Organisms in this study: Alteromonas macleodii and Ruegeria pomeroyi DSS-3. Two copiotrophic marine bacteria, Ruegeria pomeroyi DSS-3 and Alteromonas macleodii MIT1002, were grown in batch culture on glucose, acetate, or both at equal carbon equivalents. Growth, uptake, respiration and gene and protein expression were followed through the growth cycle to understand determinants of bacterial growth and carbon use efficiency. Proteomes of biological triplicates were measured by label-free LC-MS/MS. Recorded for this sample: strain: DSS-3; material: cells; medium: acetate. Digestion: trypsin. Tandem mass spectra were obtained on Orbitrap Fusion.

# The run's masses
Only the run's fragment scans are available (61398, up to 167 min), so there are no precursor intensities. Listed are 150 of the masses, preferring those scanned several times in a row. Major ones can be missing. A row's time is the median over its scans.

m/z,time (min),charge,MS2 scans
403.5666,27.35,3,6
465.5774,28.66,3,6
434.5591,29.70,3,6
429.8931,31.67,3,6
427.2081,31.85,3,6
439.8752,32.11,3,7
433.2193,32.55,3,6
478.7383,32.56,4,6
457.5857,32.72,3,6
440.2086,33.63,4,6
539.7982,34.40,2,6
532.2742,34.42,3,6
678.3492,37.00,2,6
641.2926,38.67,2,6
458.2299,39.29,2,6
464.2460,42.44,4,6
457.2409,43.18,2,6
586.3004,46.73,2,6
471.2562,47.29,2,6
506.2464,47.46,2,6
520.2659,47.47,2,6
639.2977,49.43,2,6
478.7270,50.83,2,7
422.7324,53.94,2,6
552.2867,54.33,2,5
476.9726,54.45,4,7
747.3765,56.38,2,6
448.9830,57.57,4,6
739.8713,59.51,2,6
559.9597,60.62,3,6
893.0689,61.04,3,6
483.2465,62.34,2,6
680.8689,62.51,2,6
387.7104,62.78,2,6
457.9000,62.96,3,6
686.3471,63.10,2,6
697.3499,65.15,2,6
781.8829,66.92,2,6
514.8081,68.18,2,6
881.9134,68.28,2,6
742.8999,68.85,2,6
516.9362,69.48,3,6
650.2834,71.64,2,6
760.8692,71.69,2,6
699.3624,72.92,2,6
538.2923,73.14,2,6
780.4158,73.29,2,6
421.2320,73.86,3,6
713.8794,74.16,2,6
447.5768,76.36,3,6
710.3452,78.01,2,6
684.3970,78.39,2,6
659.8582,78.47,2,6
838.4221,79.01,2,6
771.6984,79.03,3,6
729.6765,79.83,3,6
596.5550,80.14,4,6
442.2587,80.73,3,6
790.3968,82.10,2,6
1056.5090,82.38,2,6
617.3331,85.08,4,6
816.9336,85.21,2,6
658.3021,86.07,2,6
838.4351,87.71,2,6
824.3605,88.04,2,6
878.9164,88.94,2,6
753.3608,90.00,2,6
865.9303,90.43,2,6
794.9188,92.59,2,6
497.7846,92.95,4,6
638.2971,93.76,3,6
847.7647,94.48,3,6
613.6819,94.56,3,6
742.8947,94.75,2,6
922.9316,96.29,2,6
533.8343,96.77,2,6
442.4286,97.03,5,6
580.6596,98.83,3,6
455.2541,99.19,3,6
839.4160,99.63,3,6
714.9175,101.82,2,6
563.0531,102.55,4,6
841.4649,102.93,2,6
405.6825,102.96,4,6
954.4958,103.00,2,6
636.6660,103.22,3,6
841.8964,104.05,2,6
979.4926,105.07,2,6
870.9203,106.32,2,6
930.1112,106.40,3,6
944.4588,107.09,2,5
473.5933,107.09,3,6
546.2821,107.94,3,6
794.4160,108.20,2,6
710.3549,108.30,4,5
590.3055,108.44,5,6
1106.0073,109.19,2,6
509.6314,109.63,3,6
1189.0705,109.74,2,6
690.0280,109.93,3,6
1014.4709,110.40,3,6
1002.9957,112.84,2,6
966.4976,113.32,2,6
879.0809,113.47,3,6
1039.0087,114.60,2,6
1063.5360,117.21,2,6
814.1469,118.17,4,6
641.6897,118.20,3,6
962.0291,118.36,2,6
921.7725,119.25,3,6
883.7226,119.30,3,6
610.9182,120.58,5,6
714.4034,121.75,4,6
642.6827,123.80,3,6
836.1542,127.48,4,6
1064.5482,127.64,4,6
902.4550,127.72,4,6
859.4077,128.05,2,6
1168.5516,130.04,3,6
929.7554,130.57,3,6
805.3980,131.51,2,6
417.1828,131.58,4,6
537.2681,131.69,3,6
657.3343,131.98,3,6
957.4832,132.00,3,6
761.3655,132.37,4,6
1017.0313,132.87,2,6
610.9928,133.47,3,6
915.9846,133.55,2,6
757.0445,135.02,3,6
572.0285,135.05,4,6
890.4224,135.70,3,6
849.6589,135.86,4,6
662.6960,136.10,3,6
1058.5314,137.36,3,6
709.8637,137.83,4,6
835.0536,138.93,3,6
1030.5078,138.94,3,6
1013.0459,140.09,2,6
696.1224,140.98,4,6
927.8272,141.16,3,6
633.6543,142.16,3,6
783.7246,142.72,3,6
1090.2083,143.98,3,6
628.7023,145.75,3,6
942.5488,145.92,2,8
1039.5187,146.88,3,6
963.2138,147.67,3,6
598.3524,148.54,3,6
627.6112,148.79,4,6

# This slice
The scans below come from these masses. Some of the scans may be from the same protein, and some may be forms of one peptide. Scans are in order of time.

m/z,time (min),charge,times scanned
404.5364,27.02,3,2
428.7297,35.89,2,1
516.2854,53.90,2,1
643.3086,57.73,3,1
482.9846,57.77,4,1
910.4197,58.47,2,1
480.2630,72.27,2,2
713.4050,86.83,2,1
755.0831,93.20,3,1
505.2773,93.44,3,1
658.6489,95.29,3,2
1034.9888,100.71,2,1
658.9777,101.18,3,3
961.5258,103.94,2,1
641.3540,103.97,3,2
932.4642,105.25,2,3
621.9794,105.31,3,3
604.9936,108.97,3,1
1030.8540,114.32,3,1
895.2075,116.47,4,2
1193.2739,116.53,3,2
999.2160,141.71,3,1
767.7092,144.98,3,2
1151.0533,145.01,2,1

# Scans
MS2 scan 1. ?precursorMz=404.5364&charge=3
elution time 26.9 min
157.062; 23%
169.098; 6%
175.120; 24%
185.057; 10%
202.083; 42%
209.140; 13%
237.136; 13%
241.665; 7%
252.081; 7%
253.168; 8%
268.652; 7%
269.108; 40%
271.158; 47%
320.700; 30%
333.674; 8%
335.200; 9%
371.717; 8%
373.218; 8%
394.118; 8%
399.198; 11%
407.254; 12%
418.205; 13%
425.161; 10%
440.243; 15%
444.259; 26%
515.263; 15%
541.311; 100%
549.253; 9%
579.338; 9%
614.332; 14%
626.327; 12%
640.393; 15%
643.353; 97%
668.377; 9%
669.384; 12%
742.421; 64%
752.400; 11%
Call: SNMHVGGRPEK
Conf.: 0.90
Close rivals: none
Explained peaks: {"185.057": "b2-17", "202.083": "b2", "371.717": "y7^2", "440.243": "y8^2", "626.327": "y6-17", "643.353": "y6", "742.421": "y7"}

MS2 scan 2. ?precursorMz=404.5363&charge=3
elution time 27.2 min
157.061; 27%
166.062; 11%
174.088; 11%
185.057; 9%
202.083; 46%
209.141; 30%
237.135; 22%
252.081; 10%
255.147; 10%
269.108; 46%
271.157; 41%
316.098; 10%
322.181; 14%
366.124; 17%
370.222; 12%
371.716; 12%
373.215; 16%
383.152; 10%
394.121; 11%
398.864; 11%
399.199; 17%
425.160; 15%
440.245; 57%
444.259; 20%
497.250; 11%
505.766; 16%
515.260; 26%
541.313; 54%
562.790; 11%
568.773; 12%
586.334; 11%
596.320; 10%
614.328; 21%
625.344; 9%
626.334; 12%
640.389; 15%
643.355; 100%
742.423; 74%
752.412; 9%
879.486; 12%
The same precursor as scan 1 and at about the same time. Recurring here: that scan's b2, y6, y7, y7^2 and y8^2.
Call: SNMHVGGRPEK
Conf.: 0.99
Close rivals: none
Explained peaks: {"174.088": "a2", "185.057": "b2-17", "202.083": "b2", "209.141": "internal HV-28", "237.135": "internal HV", "269.108": "internal MH", "316.098": "b3-17", "322.181": "y6^2", "370.222": "internal VGGR", "371.716": "y7^2", "383.152": "internal NMH", "398.864": "p-17^3", "440.245": "y8^2", "497.250": "y9-17^2", "505.766": "y9^2", "562.790": "y10^2", "586.334": "y5", "625.344": "y6-18", "626.334": "y6-17", "643.355": "y6", "742.423": "y7", "879.486": "y8"}

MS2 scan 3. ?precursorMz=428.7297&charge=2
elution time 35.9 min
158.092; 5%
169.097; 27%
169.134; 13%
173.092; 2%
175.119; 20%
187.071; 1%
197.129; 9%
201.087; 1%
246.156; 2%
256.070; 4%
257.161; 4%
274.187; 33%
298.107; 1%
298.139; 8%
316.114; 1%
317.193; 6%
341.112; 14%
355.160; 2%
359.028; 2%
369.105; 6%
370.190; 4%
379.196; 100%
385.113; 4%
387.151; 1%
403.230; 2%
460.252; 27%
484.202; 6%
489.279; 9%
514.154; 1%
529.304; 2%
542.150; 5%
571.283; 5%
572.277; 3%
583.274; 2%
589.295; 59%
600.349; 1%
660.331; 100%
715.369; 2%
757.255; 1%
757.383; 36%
Call: VPAEGEVR
Conf.: 0.99
Close rivals: none
Explained peaks: {"158.092": "y1-17", "169.097": "internal PA", "169.134": "a2", "173.092": "internal AE-28", "175.119": "y1", "187.071": "internal EG", "197.129": "b2", "201.087": "internal AE", "257.161": "y2-17", "274.187": "y2", "298.139": "internal PAE", "316.114": "internal EGE", "355.160": "internal PAEG", "370.190": "y7-18^2", "379.196": "y7^2", "387.151": "internal AEGE", "403.230": "y3", "460.252": "y4", "484.202": "internal PAEGE", "571.283": "y5-18", "583.274": "b6", "589.295": "y5", "660.331": "y6", "757.383": "y7"}

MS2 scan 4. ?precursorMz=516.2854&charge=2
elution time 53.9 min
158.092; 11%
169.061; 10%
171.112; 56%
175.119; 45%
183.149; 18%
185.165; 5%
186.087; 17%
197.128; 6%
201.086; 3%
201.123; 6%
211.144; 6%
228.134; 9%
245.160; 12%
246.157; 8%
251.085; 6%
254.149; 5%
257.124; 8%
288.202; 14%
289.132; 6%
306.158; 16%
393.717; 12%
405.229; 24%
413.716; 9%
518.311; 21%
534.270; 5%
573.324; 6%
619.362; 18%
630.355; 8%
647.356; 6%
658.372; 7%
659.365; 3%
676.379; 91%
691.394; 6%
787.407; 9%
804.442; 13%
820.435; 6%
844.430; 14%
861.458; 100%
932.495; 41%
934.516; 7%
Call: VAGQGTIVMR
Conf.: 0.99
Close rivals: none
Explained peaks: {"158.092": "y1-17", "171.112": "b2", "175.119": "y1", "186.087": "internal GQ", "228.134": "b3", "257.124": "internal AGQ", "289.132": "y2-17", "306.158": "y2", "393.717": "y7-18^2", "405.229": "y3", "518.311": "y4", "619.362": "y5", "658.372": "y6-18", "676.379": "y6", "787.407": "y7-17", "804.442": "y7", "844.430": "y8-17", "861.458": "y8", "932.495": "y9"}

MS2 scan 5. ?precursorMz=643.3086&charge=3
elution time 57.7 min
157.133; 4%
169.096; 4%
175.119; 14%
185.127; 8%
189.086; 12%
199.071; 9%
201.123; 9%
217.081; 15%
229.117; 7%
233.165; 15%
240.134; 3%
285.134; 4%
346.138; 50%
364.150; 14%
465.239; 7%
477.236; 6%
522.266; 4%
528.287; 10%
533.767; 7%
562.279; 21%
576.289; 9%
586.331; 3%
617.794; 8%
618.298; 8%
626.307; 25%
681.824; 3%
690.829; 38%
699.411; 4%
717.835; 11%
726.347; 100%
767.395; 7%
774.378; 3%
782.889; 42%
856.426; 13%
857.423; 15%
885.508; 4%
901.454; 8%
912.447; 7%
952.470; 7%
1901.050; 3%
Call: DTFIAEQGHGMGRPGQAR
Conf.: 0.99
Close rivals: none
Explained peaks: {"157.133": "internal IA-28", "175.119": "y1", "185.127": "internal IA", "189.086": "a2", "199.071": "b2-18", "217.081": "b2", "346.138": "b3-18", "364.150": "b3", "465.239": "y9^2", "477.236": "b4", "522.266": "y15^3", "528.287": "y5", "533.767": "y10^2", "562.279": "y11^2", "617.794": "y12-17^2", "618.298": "y12-17^2 iso1", "626.307": "y12^2", "681.824": "y13-18^2", "690.829": "y13^2", "717.835": "y14-17^2", "726.347": "y14^2", "774.378": "y15-17^2", "782.889": "y15^2", "856.426": "y16^2", "912.447": "y9-17"}

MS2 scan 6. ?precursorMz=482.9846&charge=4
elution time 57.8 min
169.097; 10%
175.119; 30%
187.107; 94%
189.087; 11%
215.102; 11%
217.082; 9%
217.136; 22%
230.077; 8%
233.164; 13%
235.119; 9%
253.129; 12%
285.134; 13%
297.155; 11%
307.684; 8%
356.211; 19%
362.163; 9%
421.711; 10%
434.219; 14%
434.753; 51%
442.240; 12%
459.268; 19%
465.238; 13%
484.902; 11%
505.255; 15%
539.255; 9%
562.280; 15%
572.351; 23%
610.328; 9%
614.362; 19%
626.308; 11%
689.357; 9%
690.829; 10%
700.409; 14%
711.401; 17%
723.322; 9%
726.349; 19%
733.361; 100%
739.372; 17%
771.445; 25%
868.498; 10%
Call: DTFIAEQGHGMGRPGQAR picked at isotope +1
Conf.: 0.90
Close rivals: none
Explained peaks: {"175.119": "y1", "189.087": "a2", "217.082": "b2", "465.238": "y9^2", "562.280": "y11^2", "626.308": "y12^2", "690.829": "y13^2", "726.349": "y14^2"}

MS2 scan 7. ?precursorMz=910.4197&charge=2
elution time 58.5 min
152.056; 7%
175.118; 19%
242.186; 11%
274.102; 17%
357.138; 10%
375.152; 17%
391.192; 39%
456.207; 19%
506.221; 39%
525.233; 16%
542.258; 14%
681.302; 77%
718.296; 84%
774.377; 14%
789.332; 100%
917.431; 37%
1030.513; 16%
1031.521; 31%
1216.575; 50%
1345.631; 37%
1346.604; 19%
Call: unknown
Several fragments fit a peptide of similar m/z: TGDTVEGEIKAPDDSER, 2+, precursor 909.92. Ions: y1 175.118, b3 274.102, b4 375.152, y3 391.192, y4 506.221, y6 718.296, y7 789.332, y8 917.431, y9 1030.513, y11 1216.575, y12 1345.631

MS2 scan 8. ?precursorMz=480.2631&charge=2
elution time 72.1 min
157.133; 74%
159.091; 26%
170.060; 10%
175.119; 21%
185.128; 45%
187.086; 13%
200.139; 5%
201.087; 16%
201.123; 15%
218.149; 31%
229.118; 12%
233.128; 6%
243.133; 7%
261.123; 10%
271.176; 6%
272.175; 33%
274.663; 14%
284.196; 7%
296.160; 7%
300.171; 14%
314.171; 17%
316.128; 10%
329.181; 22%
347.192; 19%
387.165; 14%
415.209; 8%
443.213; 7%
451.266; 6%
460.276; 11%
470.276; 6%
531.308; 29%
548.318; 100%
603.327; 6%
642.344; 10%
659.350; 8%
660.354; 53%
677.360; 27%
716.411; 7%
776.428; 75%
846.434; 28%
Call: IWEAIEAK
Conf.: 0.99
Close rivals: none
Explained peaks: {"159.091": "W immonium", "200.139": "y2-18", "201.123": "y2-17", "218.149": "y2", "272.175": "a2", "296.160": "internal EAI-18", "300.171": "b2", "314.171": "internal EAI", "329.181": "y3-18", "347.192": "y3", "387.165": "internal WEA", "415.209": "y7-17^2", "443.213": "internal EAIE", "460.276": "y4", "531.308": "y5", "642.344": "y6-18", "660.354": "y6", "846.434": "y7"}
Likely interfering peptide: AIVEPYIR, 2+, precursor 480.78. Ions: y1 175.119, b2 185.128, b3 284.196, y3 451.266, y4 548.318, y5 677.360, y6 776.428

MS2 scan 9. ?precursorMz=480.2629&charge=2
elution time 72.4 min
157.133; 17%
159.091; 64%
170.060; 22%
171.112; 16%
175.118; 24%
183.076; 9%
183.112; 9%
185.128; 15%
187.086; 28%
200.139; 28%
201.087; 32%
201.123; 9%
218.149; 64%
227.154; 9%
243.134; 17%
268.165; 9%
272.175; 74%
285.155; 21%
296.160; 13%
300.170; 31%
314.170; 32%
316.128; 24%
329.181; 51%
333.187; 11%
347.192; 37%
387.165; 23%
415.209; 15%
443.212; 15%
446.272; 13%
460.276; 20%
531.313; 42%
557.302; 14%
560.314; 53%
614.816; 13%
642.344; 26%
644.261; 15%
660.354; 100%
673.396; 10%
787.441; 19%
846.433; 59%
The same precursor as scan 8 and at about the same time. The peaks in common include scan 8's b2, y2, y3, y4, y5, y6 and y7.
Call: IWEAIEAK
Conf.: 0.99
Close rivals: none
Explained peaks: {"157.133": "internal AI-28", "159.091": "W immonium", "183.076": "internal EA-18", "185.128": "internal AI", "200.139": "y2-18", "201.087": "internal EA", "201.123": "y2-17", "218.149": "y2", "243.134": "internal IE", "272.175": "a2", "296.160": "internal EAI-18", "300.170": "b2", "314.170": "internal EAI", "316.128": "internal WE", "329.181": "y3-18", "347.192": "y3", "387.165": "internal WEA", "415.209": "y7-17^2", "443.212": "internal EAIE", "460.276": "y4", "531.313": "y5", "642.344": "y6-18", "660.354": "y6", "846.433": "y7"}

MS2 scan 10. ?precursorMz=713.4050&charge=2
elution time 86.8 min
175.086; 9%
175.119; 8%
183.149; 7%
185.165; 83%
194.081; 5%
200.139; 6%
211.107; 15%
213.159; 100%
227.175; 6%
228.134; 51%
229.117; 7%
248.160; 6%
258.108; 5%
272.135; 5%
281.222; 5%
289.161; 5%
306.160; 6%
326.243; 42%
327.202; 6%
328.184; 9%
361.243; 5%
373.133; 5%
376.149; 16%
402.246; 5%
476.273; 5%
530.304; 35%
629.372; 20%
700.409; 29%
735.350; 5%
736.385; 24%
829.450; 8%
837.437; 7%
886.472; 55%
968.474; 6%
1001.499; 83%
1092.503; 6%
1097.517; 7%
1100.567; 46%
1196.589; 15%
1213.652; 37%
Call: VILVDGEAVGAINR
Conf.: 0.99
Close rivals: none
Explained peaks: {"175.119": "y1", "185.165": "a2", "213.159": "b2", "227.175": "internal IL", "258.108": "internal GEA", "272.135": "y2-17", "289.161": "y2", "326.243": "b3", "328.184": "internal LVD", "373.133": "internal DGEA", "402.246": "y3", "530.304": "y5", "629.372": "y6", "700.409": "y7", "829.450": "y8", "886.472": "y9", "1001.499": "y10", "1100.567": "y11", "1213.652": "y12"}
Likely interfering peptide: VQVEMTPYDLTK, 2+, precursor 712.36. Ions: b2 228.134, y2 248.160, b3 327.202, y3 361.243, y4 476.273, y6 736.385, y7 837.437, y8 968.474, y9 1097.517, y10 1196.589

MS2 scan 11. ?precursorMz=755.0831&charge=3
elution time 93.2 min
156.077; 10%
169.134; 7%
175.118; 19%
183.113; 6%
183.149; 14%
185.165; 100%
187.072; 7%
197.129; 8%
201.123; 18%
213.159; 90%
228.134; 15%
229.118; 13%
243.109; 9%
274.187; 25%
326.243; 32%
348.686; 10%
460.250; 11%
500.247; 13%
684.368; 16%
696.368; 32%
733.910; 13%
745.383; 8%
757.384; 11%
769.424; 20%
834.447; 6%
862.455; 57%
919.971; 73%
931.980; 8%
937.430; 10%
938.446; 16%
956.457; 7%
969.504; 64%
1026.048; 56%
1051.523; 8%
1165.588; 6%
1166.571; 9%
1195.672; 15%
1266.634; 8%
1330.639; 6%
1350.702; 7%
Against scan 10, the neutral mass is about 837.43 Da heavier. The peaks in common include that scan's b2, b3 and y1.
Call: VILVDGEAVGAINRVPAEGEVR
Conf.: 0.99
Close rivals: none
Explained peaks: {"169.134": "internal VP-28", "175.118": "y1", "185.165": "a2", "187.072": "internal GE", "197.129": "internal VP", "201.123": "internal EV-28", "213.159": "b2", "228.134": "internal IN", "229.118": "internal EV", "274.187": "y2", "326.243": "b3", "460.250": "y4", "684.368": "y13^2", "733.910": "y14^2", "757.384": "y7", "769.424": "y15^2", "862.455": "y17^2", "919.971": "y18^2", "969.504": "y19^2", "1026.048": "y20^2", "1350.702": "y13-17"}

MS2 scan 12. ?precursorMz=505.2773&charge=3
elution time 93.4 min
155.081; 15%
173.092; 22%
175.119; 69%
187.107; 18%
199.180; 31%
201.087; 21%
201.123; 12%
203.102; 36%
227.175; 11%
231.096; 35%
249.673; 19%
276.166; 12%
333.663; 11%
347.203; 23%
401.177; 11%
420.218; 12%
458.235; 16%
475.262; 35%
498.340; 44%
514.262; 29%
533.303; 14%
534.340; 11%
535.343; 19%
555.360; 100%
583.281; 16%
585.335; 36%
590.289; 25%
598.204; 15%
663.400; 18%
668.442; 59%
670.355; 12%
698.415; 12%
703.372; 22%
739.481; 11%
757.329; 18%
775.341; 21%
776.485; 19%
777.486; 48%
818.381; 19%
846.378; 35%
Call: DREIC(+57.02)TAIGPLLR
Conf.: 0.99
Close rivals: none
Explained peaks: {"155.081": "internal GP", "173.092": "internal TA", "175.119": "y1", "199.180": "internal LL-28", "227.175": "internal LL", "249.673": "y4^2", "401.177": "b3", "498.340": "y4", "514.262": "b4", "555.360": "y5", "668.442": "y6", "670.355": "b12^2", "739.481": "y7", "757.329": "b6-18", "775.341": "b6", "818.381": "a7", "846.378": "b7"}

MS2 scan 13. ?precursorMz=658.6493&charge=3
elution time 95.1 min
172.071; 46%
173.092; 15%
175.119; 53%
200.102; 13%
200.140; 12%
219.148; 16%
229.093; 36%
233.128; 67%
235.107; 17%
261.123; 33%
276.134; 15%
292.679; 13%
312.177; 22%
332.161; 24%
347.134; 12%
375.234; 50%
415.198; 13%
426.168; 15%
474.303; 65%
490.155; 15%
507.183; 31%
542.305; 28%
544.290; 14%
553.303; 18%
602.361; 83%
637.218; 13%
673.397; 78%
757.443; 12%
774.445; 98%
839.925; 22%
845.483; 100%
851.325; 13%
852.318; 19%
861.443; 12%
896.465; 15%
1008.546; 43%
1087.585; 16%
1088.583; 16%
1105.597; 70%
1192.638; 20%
Call: NGGYDFQSPYATAQVSLR
Conf.: 0.99
Close rivals: none
Explained peaks: {"172.071": "b2", "173.092": "internal AT", "175.119": "y1", "200.102": "internal AQ", "229.093": "b3", "233.128": "internal PY-28", "235.107": "internal YA", "261.123": "internal PY", "276.134": "internal FQ", "292.679": "y5-18^2", "332.161": "internal PYA", "375.234": "y3", "426.168": "internal YDF", "474.303": "y4", "490.155": "b5-17", "507.183": "b5", "553.303": "y10^2", "602.361": "y5", "637.218": "b6-17", "673.397": "y6", "774.445": "y7", "845.483": "y8", "851.325": "b8-18", "852.318": "b8-17", "1008.546": "y9", "1087.585": "y10-18", "1088.583": "y10-18 iso1", "1105.597": "y10", "1192.638": "y11"}

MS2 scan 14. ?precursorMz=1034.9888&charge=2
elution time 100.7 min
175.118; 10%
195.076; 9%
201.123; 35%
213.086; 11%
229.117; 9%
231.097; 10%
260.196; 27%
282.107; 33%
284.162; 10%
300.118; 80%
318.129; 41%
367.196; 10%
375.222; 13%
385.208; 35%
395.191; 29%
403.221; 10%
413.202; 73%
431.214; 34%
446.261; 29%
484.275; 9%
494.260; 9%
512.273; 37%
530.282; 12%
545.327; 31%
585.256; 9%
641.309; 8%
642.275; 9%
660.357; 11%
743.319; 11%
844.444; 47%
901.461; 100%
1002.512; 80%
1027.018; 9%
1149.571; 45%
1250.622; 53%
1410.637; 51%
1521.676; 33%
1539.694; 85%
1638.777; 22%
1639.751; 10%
Call: ETSLVEC(+57.02)TFTGPSDVADLK
Conf.: 0.99
Close rivals: none
Explained peaks: {"201.123": "internal SL", "213.086": "b2-18", "229.117": "internal VE", "231.097": "b2", "260.196": "y2", "300.118": "b3-18", "318.129": "b3", "375.222": "y3", "403.221": "a4", "413.202": "b4-18", "431.214": "b4", "446.261": "y4", "512.273": "b5-18", "530.282": "b5", "545.327": "y5", "641.309": "b6-18", "660.357": "y6", "844.444": "y8", "901.461": "y9", "1002.512": "y10", "1149.571": "y11", "1250.622": "y12", "1410.637": "y13", "1521.676": "y14-18", "1539.694": "y14", "1638.777": "y15"}

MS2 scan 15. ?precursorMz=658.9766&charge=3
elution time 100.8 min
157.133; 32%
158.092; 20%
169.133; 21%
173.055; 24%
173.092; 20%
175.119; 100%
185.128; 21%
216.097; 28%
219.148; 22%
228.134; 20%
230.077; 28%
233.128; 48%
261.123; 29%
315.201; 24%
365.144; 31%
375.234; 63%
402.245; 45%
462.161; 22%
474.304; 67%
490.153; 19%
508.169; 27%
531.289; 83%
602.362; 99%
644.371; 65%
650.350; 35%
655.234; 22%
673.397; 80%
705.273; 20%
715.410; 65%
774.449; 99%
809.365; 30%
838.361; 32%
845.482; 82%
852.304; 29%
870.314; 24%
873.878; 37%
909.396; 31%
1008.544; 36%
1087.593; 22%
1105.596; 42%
Compared with scan 13, the neutral mass is about 0.98 Da heavier. Shared peaks include scan 13's y3, y4, y5, y6, y7, y8, y9 and y10. Moved by the same mass: that scan's b2 to 173.055, b3 to 230.077, b5 to 508.169.
Call: N(+0.98)GGYDFQSPYATAQVSLR
Conf.: 0.95
Close rivals: none
Explained peaks: {"158.092": "y1-17", "173.055": "b2", "173.092": "internal AT", "175.119": "y1", "216.097": "internal QS", "228.134": "internal QV", "230.077": "b3", "233.128": "internal PY-28", "261.123": "internal PY", "375.234": "y3", "474.304": "y4", "490.153": "b5-18", "508.169": "b5", "602.362": "y5", "655.234": "b6", "673.397": "y6", "774.449": "y7", "845.482": "y8", "1008.544": "y9", "1087.593": "y10-18", "1105.596": "y10"}

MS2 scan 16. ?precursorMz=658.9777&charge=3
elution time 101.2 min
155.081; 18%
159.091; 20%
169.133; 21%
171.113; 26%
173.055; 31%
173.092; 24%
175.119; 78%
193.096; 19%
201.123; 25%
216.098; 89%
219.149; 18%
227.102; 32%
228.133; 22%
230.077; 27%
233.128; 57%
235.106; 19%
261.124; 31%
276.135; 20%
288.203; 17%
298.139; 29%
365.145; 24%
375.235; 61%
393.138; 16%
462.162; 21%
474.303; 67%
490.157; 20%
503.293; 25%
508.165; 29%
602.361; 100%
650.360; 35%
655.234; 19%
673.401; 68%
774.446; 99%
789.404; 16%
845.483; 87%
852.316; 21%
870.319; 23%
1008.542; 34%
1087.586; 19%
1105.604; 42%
Same precursor as scan 15 and at about the same time. The peaks in common include that scan's y3, y4, y5, y6, y7, y8, y9 and y10.
Call: N(+0.98)GGYDFQSPYATAQVSLR
Conf.: 0.98
Close rivals: none
Explained peaks: {"155.081": "internal AT-18", "173.055": "b2", "173.092": "internal AT", "175.119": "y1", "201.123": "internal SL", "216.098": "internal QS", "228.133": "internal QV", "230.077": "b3", "233.128": "internal PY-28", "235.106": "internal YA", "261.124": "internal PY", "276.135": "internal FQ", "288.203": "y2", "365.145": "a4", "375.235": "y3", "393.138": "b4", "474.303": "y4", "490.157": "b5-18", "508.165": "b5", "602.361": "y5", "655.234": "b6", "673.401": "y6", "774.446": "y7", "845.483": "y8", "852.316": "b8-18", "870.319": "b8", "1008.542": "y9", "1087.586": "y10-18", "1105.604": "y10"}

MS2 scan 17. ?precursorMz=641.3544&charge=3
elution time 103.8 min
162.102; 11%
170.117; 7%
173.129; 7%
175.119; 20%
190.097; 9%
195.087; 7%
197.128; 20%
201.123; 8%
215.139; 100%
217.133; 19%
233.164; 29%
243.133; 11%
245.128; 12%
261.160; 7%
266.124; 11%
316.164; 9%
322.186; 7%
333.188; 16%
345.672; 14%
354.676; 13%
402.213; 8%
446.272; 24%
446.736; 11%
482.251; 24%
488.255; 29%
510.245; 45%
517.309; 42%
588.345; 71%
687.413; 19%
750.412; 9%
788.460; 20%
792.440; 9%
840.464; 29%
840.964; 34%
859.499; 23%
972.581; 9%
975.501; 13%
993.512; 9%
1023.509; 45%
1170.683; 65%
Call: EIPFAGHPTIATVAALSAR
Conf.: 0.99
Close rivals: none
Explained peaks: {"173.129": "internal TV-28", "175.119": "y1", "195.087": "internal GH", "201.123": "internal TV", "215.139": "a2", "217.133": "internal PF-28", "243.133": "b2", "245.128": "internal PF", "266.124": "internal AGH", "316.164": "y3-17", "333.188": "y3", "446.272": "y4", "510.245": "internal PFAGH", "517.309": "y5", "588.345": "y6", "687.413": "y7", "788.460": "y8", "840.464": "y17^2", "840.964": "y17^2 iso1", "859.499": "y9", "972.581": "y10", "1170.683": "y12"}

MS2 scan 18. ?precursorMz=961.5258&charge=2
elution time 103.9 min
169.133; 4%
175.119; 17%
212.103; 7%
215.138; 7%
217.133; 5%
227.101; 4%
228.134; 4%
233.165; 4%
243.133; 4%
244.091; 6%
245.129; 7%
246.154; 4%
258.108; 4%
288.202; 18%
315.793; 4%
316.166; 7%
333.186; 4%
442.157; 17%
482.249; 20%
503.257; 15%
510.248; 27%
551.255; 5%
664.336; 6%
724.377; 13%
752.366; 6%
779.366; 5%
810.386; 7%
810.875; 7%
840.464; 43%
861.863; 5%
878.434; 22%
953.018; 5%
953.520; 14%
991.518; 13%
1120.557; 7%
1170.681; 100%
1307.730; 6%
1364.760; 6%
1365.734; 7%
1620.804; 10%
The same neutral mass as scan 17, in a different charge state and at about the same time. Shared peaks include scan 17's b2, y1, y3, y12 and y17^2.
Call: EIPFAGHPTIATVAALSAR
Conf.: 0.90
Close rivals: none
Explained peaks: {"175.119": "y1", "215.138": "a2", "217.133": "internal PF-28", "243.133": "b2", "245.129": "internal PF", "246.154": "y2", "316.166": "internal PFA", "333.186": "y3", "510.248": "internal PFAGH", "724.377": "a7", "752.366": "b7", "840.464": "y17^2", "953.018": "p-17^2", "1170.681": "y12", "1307.730": "y13", "1364.760": "y14"}

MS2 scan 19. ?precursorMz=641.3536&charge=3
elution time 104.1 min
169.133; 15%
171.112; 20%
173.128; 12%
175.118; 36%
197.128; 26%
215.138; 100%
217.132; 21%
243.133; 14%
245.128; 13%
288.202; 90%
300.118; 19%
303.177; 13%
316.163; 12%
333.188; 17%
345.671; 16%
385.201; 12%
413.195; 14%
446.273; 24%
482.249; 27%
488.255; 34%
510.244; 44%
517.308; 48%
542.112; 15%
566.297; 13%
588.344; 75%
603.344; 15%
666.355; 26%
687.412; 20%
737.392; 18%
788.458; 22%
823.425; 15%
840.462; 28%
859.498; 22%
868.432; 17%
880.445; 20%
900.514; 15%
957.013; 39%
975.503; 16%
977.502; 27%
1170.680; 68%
The same neutral mass as scan 18, in a different charge state and at about the same time. Recurring here: that scan's b2, y1, y3, y12 and y17^2.
Call: EIPFAGHPTIATVAALSAR
Conf.: 0.99
Close rivals: none
Explained peaks: {"171.112": "internal VA", "175.118": "y1", "215.138": "a2", "217.132": "internal PF-28", "243.133": "b2", "245.128": "internal PF", "316.163": "y3-17", "333.188": "y3", "413.195": "internal FAGH", "446.273": "y4", "510.244": "internal PFAGH", "517.308": "y5", "588.344": "y6", "687.412": "y7", "788.458": "y8", "840.462": "y17^2", "859.498": "y9", "1170.680": "y12"}

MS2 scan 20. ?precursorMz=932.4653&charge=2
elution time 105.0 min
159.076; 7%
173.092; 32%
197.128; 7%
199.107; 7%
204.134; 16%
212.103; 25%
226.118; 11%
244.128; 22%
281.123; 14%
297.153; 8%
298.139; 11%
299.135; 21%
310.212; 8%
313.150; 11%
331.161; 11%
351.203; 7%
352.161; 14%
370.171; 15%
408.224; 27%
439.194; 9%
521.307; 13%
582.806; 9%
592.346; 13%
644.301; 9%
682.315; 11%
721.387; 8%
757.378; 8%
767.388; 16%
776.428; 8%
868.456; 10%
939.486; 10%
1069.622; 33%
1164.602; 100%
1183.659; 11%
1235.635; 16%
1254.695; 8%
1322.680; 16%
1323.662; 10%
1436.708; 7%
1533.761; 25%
Call: TAASPNSAPQAFEALGFGK
Conf.: 0.99
Close rivals: none
Explained peaks: {"159.076": "internal AS", "173.092": "b2", "204.134": "y2", "212.103": "internal PN", "226.118": "b3-18", "244.128": "b3", "281.123": "internal SPN-18", "297.153": "internal APQ", "299.135": "internal SPN", "313.150": "b4-18", "331.161": "b4", "351.203": "y3", "370.171": "internal ASPN", "408.224": "y4", "521.307": "y5", "582.806": "y11^2", "592.346": "y6", "644.301": "internal PQAFEA", "682.315": "b8-18", "721.387": "y7", "767.388": "y15^2", "868.456": "y8", "939.486": "y9", "1164.602": "y11", "1235.635": "y12", "1322.680": "y13", "1436.708": "y14", "1533.761": "y15"}

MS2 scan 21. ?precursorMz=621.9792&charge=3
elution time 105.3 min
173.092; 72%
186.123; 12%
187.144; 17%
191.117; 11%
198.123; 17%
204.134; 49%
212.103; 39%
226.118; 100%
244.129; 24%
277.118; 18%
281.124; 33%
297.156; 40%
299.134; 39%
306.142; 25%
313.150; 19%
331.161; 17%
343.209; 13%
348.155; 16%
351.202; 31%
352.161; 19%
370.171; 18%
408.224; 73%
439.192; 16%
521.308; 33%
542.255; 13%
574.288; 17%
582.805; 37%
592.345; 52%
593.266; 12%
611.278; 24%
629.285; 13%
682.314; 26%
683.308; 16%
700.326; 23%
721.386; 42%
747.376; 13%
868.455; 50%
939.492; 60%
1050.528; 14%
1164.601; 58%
The same neutral mass as scan 20, at another charge and at about the same time. Recurring here: that scan's y4, y5, y6, y7, y8, y9, y11 and y11^2.
Call: TAASPNSAPQAFEALGFGK
Conf.: 0.99
Close rivals: none
Explained peaks: {"173.092": "b2", "186.123": "y2-18", "204.134": "y2", "212.103": "internal PN", "226.118": "b3-18", "244.129": "b3", "277.118": "internal FE", "281.124": "internal SPN-18", "297.156": "internal APQ", "299.134": "internal SPN", "313.150": "b4-18", "331.161": "b4", "348.155": "internal AFE", "351.202": "y3", "370.171": "internal ASPN", "408.224": "y4", "521.308": "y5", "542.255": "b6", "574.288": "y11-17^2", "582.805": "y11^2", "592.345": "y6", "611.278": "b7-18", "629.285": "b7", "682.314": "b8-18", "700.326": "b8", "721.386": "y7", "868.455": "y8", "939.492": "y9", "1050.528": "y10-17", "1164.601": "y11"}

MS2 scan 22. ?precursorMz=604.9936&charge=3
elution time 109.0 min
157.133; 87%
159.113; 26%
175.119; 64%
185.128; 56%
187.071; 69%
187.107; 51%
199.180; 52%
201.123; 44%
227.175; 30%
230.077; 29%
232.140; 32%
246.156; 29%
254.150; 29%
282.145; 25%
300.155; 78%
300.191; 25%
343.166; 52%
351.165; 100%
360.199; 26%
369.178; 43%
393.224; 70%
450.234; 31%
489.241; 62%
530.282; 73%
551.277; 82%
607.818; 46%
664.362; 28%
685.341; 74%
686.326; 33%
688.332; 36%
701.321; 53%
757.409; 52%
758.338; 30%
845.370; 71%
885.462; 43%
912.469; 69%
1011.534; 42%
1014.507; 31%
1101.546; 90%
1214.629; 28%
Call: EGLSVLLSEQNLHFAR
Conf.: 0.99
Close rivals: none
Explained peaks: {"159.113": "internal SV-28", "175.119": "y1", "187.071": "b2", "187.107": "internal SV", "199.180": "internal LL-28", "201.123": "internal LS", "227.175": "internal LL", "246.156": "y2", "282.145": "b3-18", "300.155": "b3", "300.191": "internal LSV", "369.178": "b4-18", "393.224": "y3", "530.282": "y4", "551.277": "y9^2", "607.818": "y10^2", "664.362": "y11^2", "757.409": "y6", "885.462": "y7", "1014.507": "y8", "1101.546": "y9", "1214.629": "y10"}

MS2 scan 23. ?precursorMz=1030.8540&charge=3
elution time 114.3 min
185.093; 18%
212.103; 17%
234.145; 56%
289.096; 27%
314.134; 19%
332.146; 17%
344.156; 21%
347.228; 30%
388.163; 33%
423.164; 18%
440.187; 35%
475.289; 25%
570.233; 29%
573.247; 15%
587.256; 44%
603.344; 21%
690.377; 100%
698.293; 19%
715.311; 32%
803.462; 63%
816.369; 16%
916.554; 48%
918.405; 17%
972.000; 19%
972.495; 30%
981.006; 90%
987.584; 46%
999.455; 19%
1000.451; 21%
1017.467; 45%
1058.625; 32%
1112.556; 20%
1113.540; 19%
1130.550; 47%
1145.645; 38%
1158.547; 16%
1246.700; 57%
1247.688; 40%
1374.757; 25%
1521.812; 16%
Call: TTELGQC(+57.02)QVIPNGGNFQTSAALLSQQISK
Conf.: 0.99
Close rivals: none
Explained peaks: {"185.093": "b2-18", "212.103": "internal PN", "234.145": "y2", "289.096": "internal QC(+57.02)", "314.134": "b3-18", "332.146": "b3", "344.156": "internal SQQ", "347.228": "y3", "388.163": "internal C(+57.02)QV", "440.187": "internal PNGGN", "475.289": "y4", "587.256": "internal PNGGNF", "603.344": "y5", "690.377": "y6", "803.462": "y7", "916.554": "y8", "918.405": "b8", "972.000": "y19-18^2", "972.495": "y19-17^2", "981.006": "y19^2", "987.584": "y9", "999.455": "b9-18", "1000.451": "b9-17", "1017.467": "b9", "1058.625": "y10", "1130.550": "b10", "1145.645": "y11", "1246.700": "y12", "1374.757": "y13", "1521.812": "y14"}

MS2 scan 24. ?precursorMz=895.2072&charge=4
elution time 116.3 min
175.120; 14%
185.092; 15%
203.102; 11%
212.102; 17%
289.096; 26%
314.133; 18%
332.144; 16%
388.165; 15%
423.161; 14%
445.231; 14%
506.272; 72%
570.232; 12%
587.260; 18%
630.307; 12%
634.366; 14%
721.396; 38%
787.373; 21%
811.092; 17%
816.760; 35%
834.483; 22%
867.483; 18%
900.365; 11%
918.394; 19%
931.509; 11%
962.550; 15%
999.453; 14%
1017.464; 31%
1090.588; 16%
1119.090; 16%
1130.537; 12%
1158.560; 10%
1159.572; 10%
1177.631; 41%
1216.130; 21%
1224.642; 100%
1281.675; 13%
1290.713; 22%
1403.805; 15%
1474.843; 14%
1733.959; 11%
Compared with scan 23, the neutral mass is about 487.26 Da heavier. Recurring here: scan 23's b3, b8, b9 and b10. Moved by the same mass: scan 23's y2 to 721.396 (y6 here), y3 to 834.483 (y7 here), y4 to 962.550 (y8 here), y5 to 1090.588 (y9 here), y6 to 1177.631 (y10 here).
Call: TTELGQC(+57.02)QVIPNGGNFQTSAALLSQQISKPSFR
Conf.: 0.99
Close rivals: none
Explained peaks: {"175.120": "y1", "185.092": "b2-18", "203.102": "b2", "212.102": "internal PN", "289.096": "internal QC(+57.02)", "314.133": "b3-18", "332.144": "b3", "388.165": "internal C(+57.02)QV", "445.231": "b4", "506.272": "y4", "587.260": "internal PNGGNF", "630.307": "b6", "634.366": "y5", "721.396": "y6", "816.760": "y23^3", "834.483": "y7", "867.483": "y16^2", "918.394": "b8", "931.509": "y17^2", "962.550": "y8", "999.453": "b9-18", "1017.464": "b9", "1090.588": "y9", "1119.090": "y21^2", "1130.537": "b10", "1159.572": "y32^3", "1177.631": "y10", "1216.130": "y23-17^2", "1224.642": "y23^2", "1290.713": "y11", "1403.805": "y12", "1474.843": "y13", "1733.959": "y16"}

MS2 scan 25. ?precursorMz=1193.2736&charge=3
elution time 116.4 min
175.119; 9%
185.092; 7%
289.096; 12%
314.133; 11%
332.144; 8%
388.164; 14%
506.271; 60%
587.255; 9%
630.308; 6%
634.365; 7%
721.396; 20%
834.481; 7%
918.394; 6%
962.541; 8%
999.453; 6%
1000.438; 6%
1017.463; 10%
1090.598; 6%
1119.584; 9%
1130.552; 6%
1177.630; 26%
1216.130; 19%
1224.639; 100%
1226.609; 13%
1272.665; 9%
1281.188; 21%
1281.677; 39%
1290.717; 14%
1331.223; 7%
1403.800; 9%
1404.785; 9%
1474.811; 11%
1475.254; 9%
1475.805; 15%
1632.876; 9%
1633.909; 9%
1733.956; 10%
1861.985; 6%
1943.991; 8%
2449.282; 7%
Same neutral mass as scan 24, at another charge and at about the same time. Recurring here: scan 24's y7, y8, y9, y10, y11, y12, y16 and y23^2.
Call: TTELGQC(+57.02)QVIPNGGNFQTSAALLSQQISKPSFR
Conf.: 0.99
Close rivals: none
Explained peaks: {"175.119": "y1", "185.092": "b2-18", "289.096": "internal QC(+57.02)", "314.133": "b3-18", "332.144": "b3", "388.164": "internal C(+57.02)QV", "506.271": "y4", "587.255": "internal PNGGNF", "630.308": "b6", "634.365": "y5", "721.396": "y6", "834.481": "y7", "918.394": "b8", "962.541": "y8", "999.453": "b9-18", "1000.438": "b9-17", "1017.463": "b9", "1090.598": "y9", "1130.552": "b10", "1177.630": "y10", "1216.130": "y23-17^2", "1224.639": "y23^2", "1272.665": "y24-17^2", "1281.188": "y24^2", "1290.717": "y11", "1403.800": "y12", "1733.956": "y16", "1861.985": "y17"}

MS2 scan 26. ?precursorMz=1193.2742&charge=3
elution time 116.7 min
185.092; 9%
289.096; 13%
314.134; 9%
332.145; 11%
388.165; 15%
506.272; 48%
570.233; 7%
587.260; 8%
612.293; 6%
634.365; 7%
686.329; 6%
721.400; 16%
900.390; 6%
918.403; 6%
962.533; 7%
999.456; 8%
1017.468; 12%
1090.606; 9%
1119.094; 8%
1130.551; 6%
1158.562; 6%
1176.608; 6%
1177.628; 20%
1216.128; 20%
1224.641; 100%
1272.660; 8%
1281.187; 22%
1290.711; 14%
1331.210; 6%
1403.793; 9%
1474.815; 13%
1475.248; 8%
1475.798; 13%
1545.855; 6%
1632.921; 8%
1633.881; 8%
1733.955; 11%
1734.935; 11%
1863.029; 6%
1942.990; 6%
The same neutral mass as scan 24, in a different charge state and at about the same time. Recurring here: scan 24's y9, y10, y11, y12, y13, y16, y21^2 and y23^2.
Call: TTELGQC(+57.02)QVIPNGGNFQTSAALLSQQISKPSFR
Conf.: 0.99
Close rivals: none
Explained peaks: {"185.092": "b2-18", "289.096": "internal QC(+57.02)", "314.134": "b3-18", "332.145": "b3", "388.165": "internal C(+57.02)QV", "506.272": "y4", "587.260": "internal PNGGNF", "612.293": "b6-18", "634.365": "y5", "721.400": "y6", "900.390": "b8-18", "918.403": "b8", "962.533": "y8", "999.456": "b9-18", "1017.468": "b9", "1090.606": "y9", "1119.094": "y21^2", "1130.551": "b10", "1177.628": "y10", "1216.128": "y23-17^2", "1224.641": "y23^2", "1272.660": "y24-17^2", "1281.187": "y24^2", "1290.711": "y11", "1403.793": "y12", "1474.815": "y13", "1545.855": "y14", "1632.921": "y15", "1733.955": "y16"}

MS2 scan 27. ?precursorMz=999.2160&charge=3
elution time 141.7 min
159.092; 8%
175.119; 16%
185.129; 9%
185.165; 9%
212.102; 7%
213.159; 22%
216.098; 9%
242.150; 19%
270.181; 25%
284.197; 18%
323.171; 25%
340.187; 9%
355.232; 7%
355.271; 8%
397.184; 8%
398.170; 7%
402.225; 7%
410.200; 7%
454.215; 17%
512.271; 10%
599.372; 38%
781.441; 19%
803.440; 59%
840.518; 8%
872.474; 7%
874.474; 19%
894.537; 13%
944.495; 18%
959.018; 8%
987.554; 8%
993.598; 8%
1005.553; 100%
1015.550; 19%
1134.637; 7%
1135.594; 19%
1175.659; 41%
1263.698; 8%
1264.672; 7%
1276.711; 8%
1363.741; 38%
Call: VIGLPTEAIVSPPQMVSTGLPFC(+57.02)ITVLR
Conf.: 0.90
Close rivals: none
Explained peaks: {"175.119": "y1", "185.129": "internal AI", "185.165": "a2", "213.159": "b2", "270.181": "b3", "284.197": "internal IGL", "323.171": "internal PPQ", "410.200": "internal SPPQ", "454.215": "internal PPQM", "512.271": "internal PTEAI", "781.441": "b8", "993.598": "b10", "1005.553": "y8", "1175.659": "y10", "1276.711": "y11", "1363.741": "y12"}

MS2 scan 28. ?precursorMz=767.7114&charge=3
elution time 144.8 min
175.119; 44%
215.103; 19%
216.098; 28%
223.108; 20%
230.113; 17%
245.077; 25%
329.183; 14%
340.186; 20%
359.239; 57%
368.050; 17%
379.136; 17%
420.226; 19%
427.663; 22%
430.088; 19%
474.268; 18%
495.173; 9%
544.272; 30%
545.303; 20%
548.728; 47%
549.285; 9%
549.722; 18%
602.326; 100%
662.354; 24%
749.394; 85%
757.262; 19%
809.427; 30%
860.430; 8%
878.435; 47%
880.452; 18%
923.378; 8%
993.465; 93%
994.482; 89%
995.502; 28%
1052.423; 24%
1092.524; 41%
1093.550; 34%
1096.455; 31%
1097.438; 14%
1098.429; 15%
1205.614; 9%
Call: SQTQVVSYEDAVNAFIEACVK
Conf.: 0.90
Close rivals: none
Explained peaks: {"216.098": "b2", "420.226": "y4", "544.272": "b5", "662.354": "y6", "809.427": "y7", "880.452": "y8"}

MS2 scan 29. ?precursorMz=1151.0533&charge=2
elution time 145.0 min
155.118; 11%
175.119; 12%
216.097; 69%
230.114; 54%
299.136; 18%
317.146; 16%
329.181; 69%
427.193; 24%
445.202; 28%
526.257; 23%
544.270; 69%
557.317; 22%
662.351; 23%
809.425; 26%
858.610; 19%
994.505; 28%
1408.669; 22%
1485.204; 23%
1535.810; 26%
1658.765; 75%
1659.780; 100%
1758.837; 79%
The same neutral mass as scan 28, in a different charge state and at about the same time. The peaks in common include scan 28's b2, b5, y6 and y7.
Call: SQTQVVSYEDAVNAFIEACVK
Conf.: 0.90
Close rivals: none
Explained peaks: {"216.097": "b2", "230.114": "internal QT", "299.136": "b3-18", "317.146": "b3", "329.181": "internal TQV", "427.193": "b4-18", "445.202": "b4", "526.257": "b5-18", "544.270": "b5", "662.351": "y6", "809.425": "y7", "994.505": "y9", "1408.669": "y13", "1658.765": "y15", "1659.780": "y15 iso1"}

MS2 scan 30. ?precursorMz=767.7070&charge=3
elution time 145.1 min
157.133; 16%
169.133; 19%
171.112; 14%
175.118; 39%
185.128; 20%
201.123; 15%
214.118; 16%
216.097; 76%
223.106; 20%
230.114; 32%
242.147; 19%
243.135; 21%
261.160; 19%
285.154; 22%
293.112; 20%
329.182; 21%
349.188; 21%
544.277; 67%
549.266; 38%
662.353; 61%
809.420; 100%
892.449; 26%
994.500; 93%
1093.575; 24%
Same neutral mass as scan 29, at another charge and at about the same time. Recurring here: that scan's b2, b5, y6, y7 and y9.
Call: SQTQVVSYEDAVNAFIEACVK
Conf.: 0.90
Close rivals: none
Explained peaks: {"171.112": "internal AV", "214.118": "internal VN", "216.097": "b2", "230.114": "internal QT", "243.135": "internal IE", "261.160": "internal FI", "285.154": "internal AVN", "293.112": "internal YE", "329.182": "internal TQV", "349.188": "y3", "544.277": "b5", "549.266": "y5", "662.353": "y6", "809.420": "y7", "994.500": "y9", "1093.575": "y10"}

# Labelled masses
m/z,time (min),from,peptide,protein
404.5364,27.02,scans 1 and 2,SNMHVGGRPEK,gshB
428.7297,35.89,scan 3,VPAEGEVR,gshB
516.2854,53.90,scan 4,VAGQGTIVMR,"Phenazine biosynthesis protein, PhzF family (Q5LV05)"
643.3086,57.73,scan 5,DTFIAEQGHGMGRPGQAR,"Phenazine biosynthesis protein, PhzF family (Q5LV05)"
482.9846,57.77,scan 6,DTFIAEQGHGMGRPGQAR picked at isotope +1,"Phenazine biosynthesis protein, PhzF family (Q5LV05)"
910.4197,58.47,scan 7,unassigned,-
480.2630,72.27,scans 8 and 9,IWEAIEAK,gshB
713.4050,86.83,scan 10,VILVDGEAVGAINR,gshB
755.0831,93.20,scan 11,VILVDGEAVGAINRVPAEGEVR,gshB
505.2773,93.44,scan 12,DREIC(+57.02)TAIGPLLR,gshB
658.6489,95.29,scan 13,NGGYDFQSPYATAQVSLR,Lipoprotein (V5UYD5)
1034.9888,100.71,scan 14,ETSLVEC(+57.02)TFTGPSDVADLK,"Phenazine biosynthesis protein, PhzF family (Q5LV05)"
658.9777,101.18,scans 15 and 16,N(+0.98)GGYDFQSPYATAQVSLR,Lipoprotein (V5UYD5)
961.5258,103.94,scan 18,EIPFAGHPTIATVAALSAR,"Phenazine biosynthesis protein, PhzF family (Q5LV05)"
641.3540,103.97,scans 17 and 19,EIPFAGHPTIATVAALSAR,"Phenazine biosynthesis protein, PhzF family (Q5LV05)"
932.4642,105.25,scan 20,TAASPNSAPQAFEALGFGK,Lipoprotein (V5UYD5)
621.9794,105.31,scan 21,TAASPNSAPQAFEALGFGK,Lipoprotein (V5UYD5)
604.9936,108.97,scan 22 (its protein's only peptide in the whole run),EGLSVLLSEQNLHFAR,"Branched-chain amino acid ABC transporter, ATP-binding protein (Q5LV80) (rests on one peptide)"
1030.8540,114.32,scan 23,TTELGQC(+57.02)QVIPNGGNFQTSAALLSQQISK,Lipoprotein (V5UYD5)
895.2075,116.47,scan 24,TTELGQC(+57.02)QVIPNGGNFQTSAALLSQQISKPSFR,Lipoprotein (V5UYD5)
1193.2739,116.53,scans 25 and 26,TTELGQC(+57.02)QVIPNGGNFQTSAALLSQQISKPSFR,Lipoprotein (V5UYD5)
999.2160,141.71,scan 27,VIGLPTEAIVSPPQMVSTGLPFC(+57.02)ITVLR,"Phenazine biosynthesis protein, PhzF family (Q5LV05)"
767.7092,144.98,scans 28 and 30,SQTQVVSYEDAVNAFIEACVK,Lipoprotein (V5UYD5)
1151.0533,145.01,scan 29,SQTQVVSYEDAVNAFIEACVK,Lipoprotein (V5UYD5)

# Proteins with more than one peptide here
- Scans 1, 2, 3, 8, 9, 10, 11 and 12: 6 peptides of Glutathione synthetase (gshB, Q5LWE1). These scans cover residues 209-241, 248-260 and 302-309 of its 310 residues.
- Scans 4, 5, 6, 14, 17, 18, 19 and 27: 5 peptides of Phenazine biosynthesis protein, PhzF family (SPO0897, Q5LV05). These scans cover residues 42-60, 69-87, 134-161, 244-261 and 276-285 of its 292 residues.
- Scans 13, 15, 16, 20, 21, 23, 24, 25, 26, 28, 29 and 30: 5 peptides of Lipoprotein (SPO0346a, V5UYD5). These scans cover residues 32-71, 76-93 and 99-131 of its 169 residues.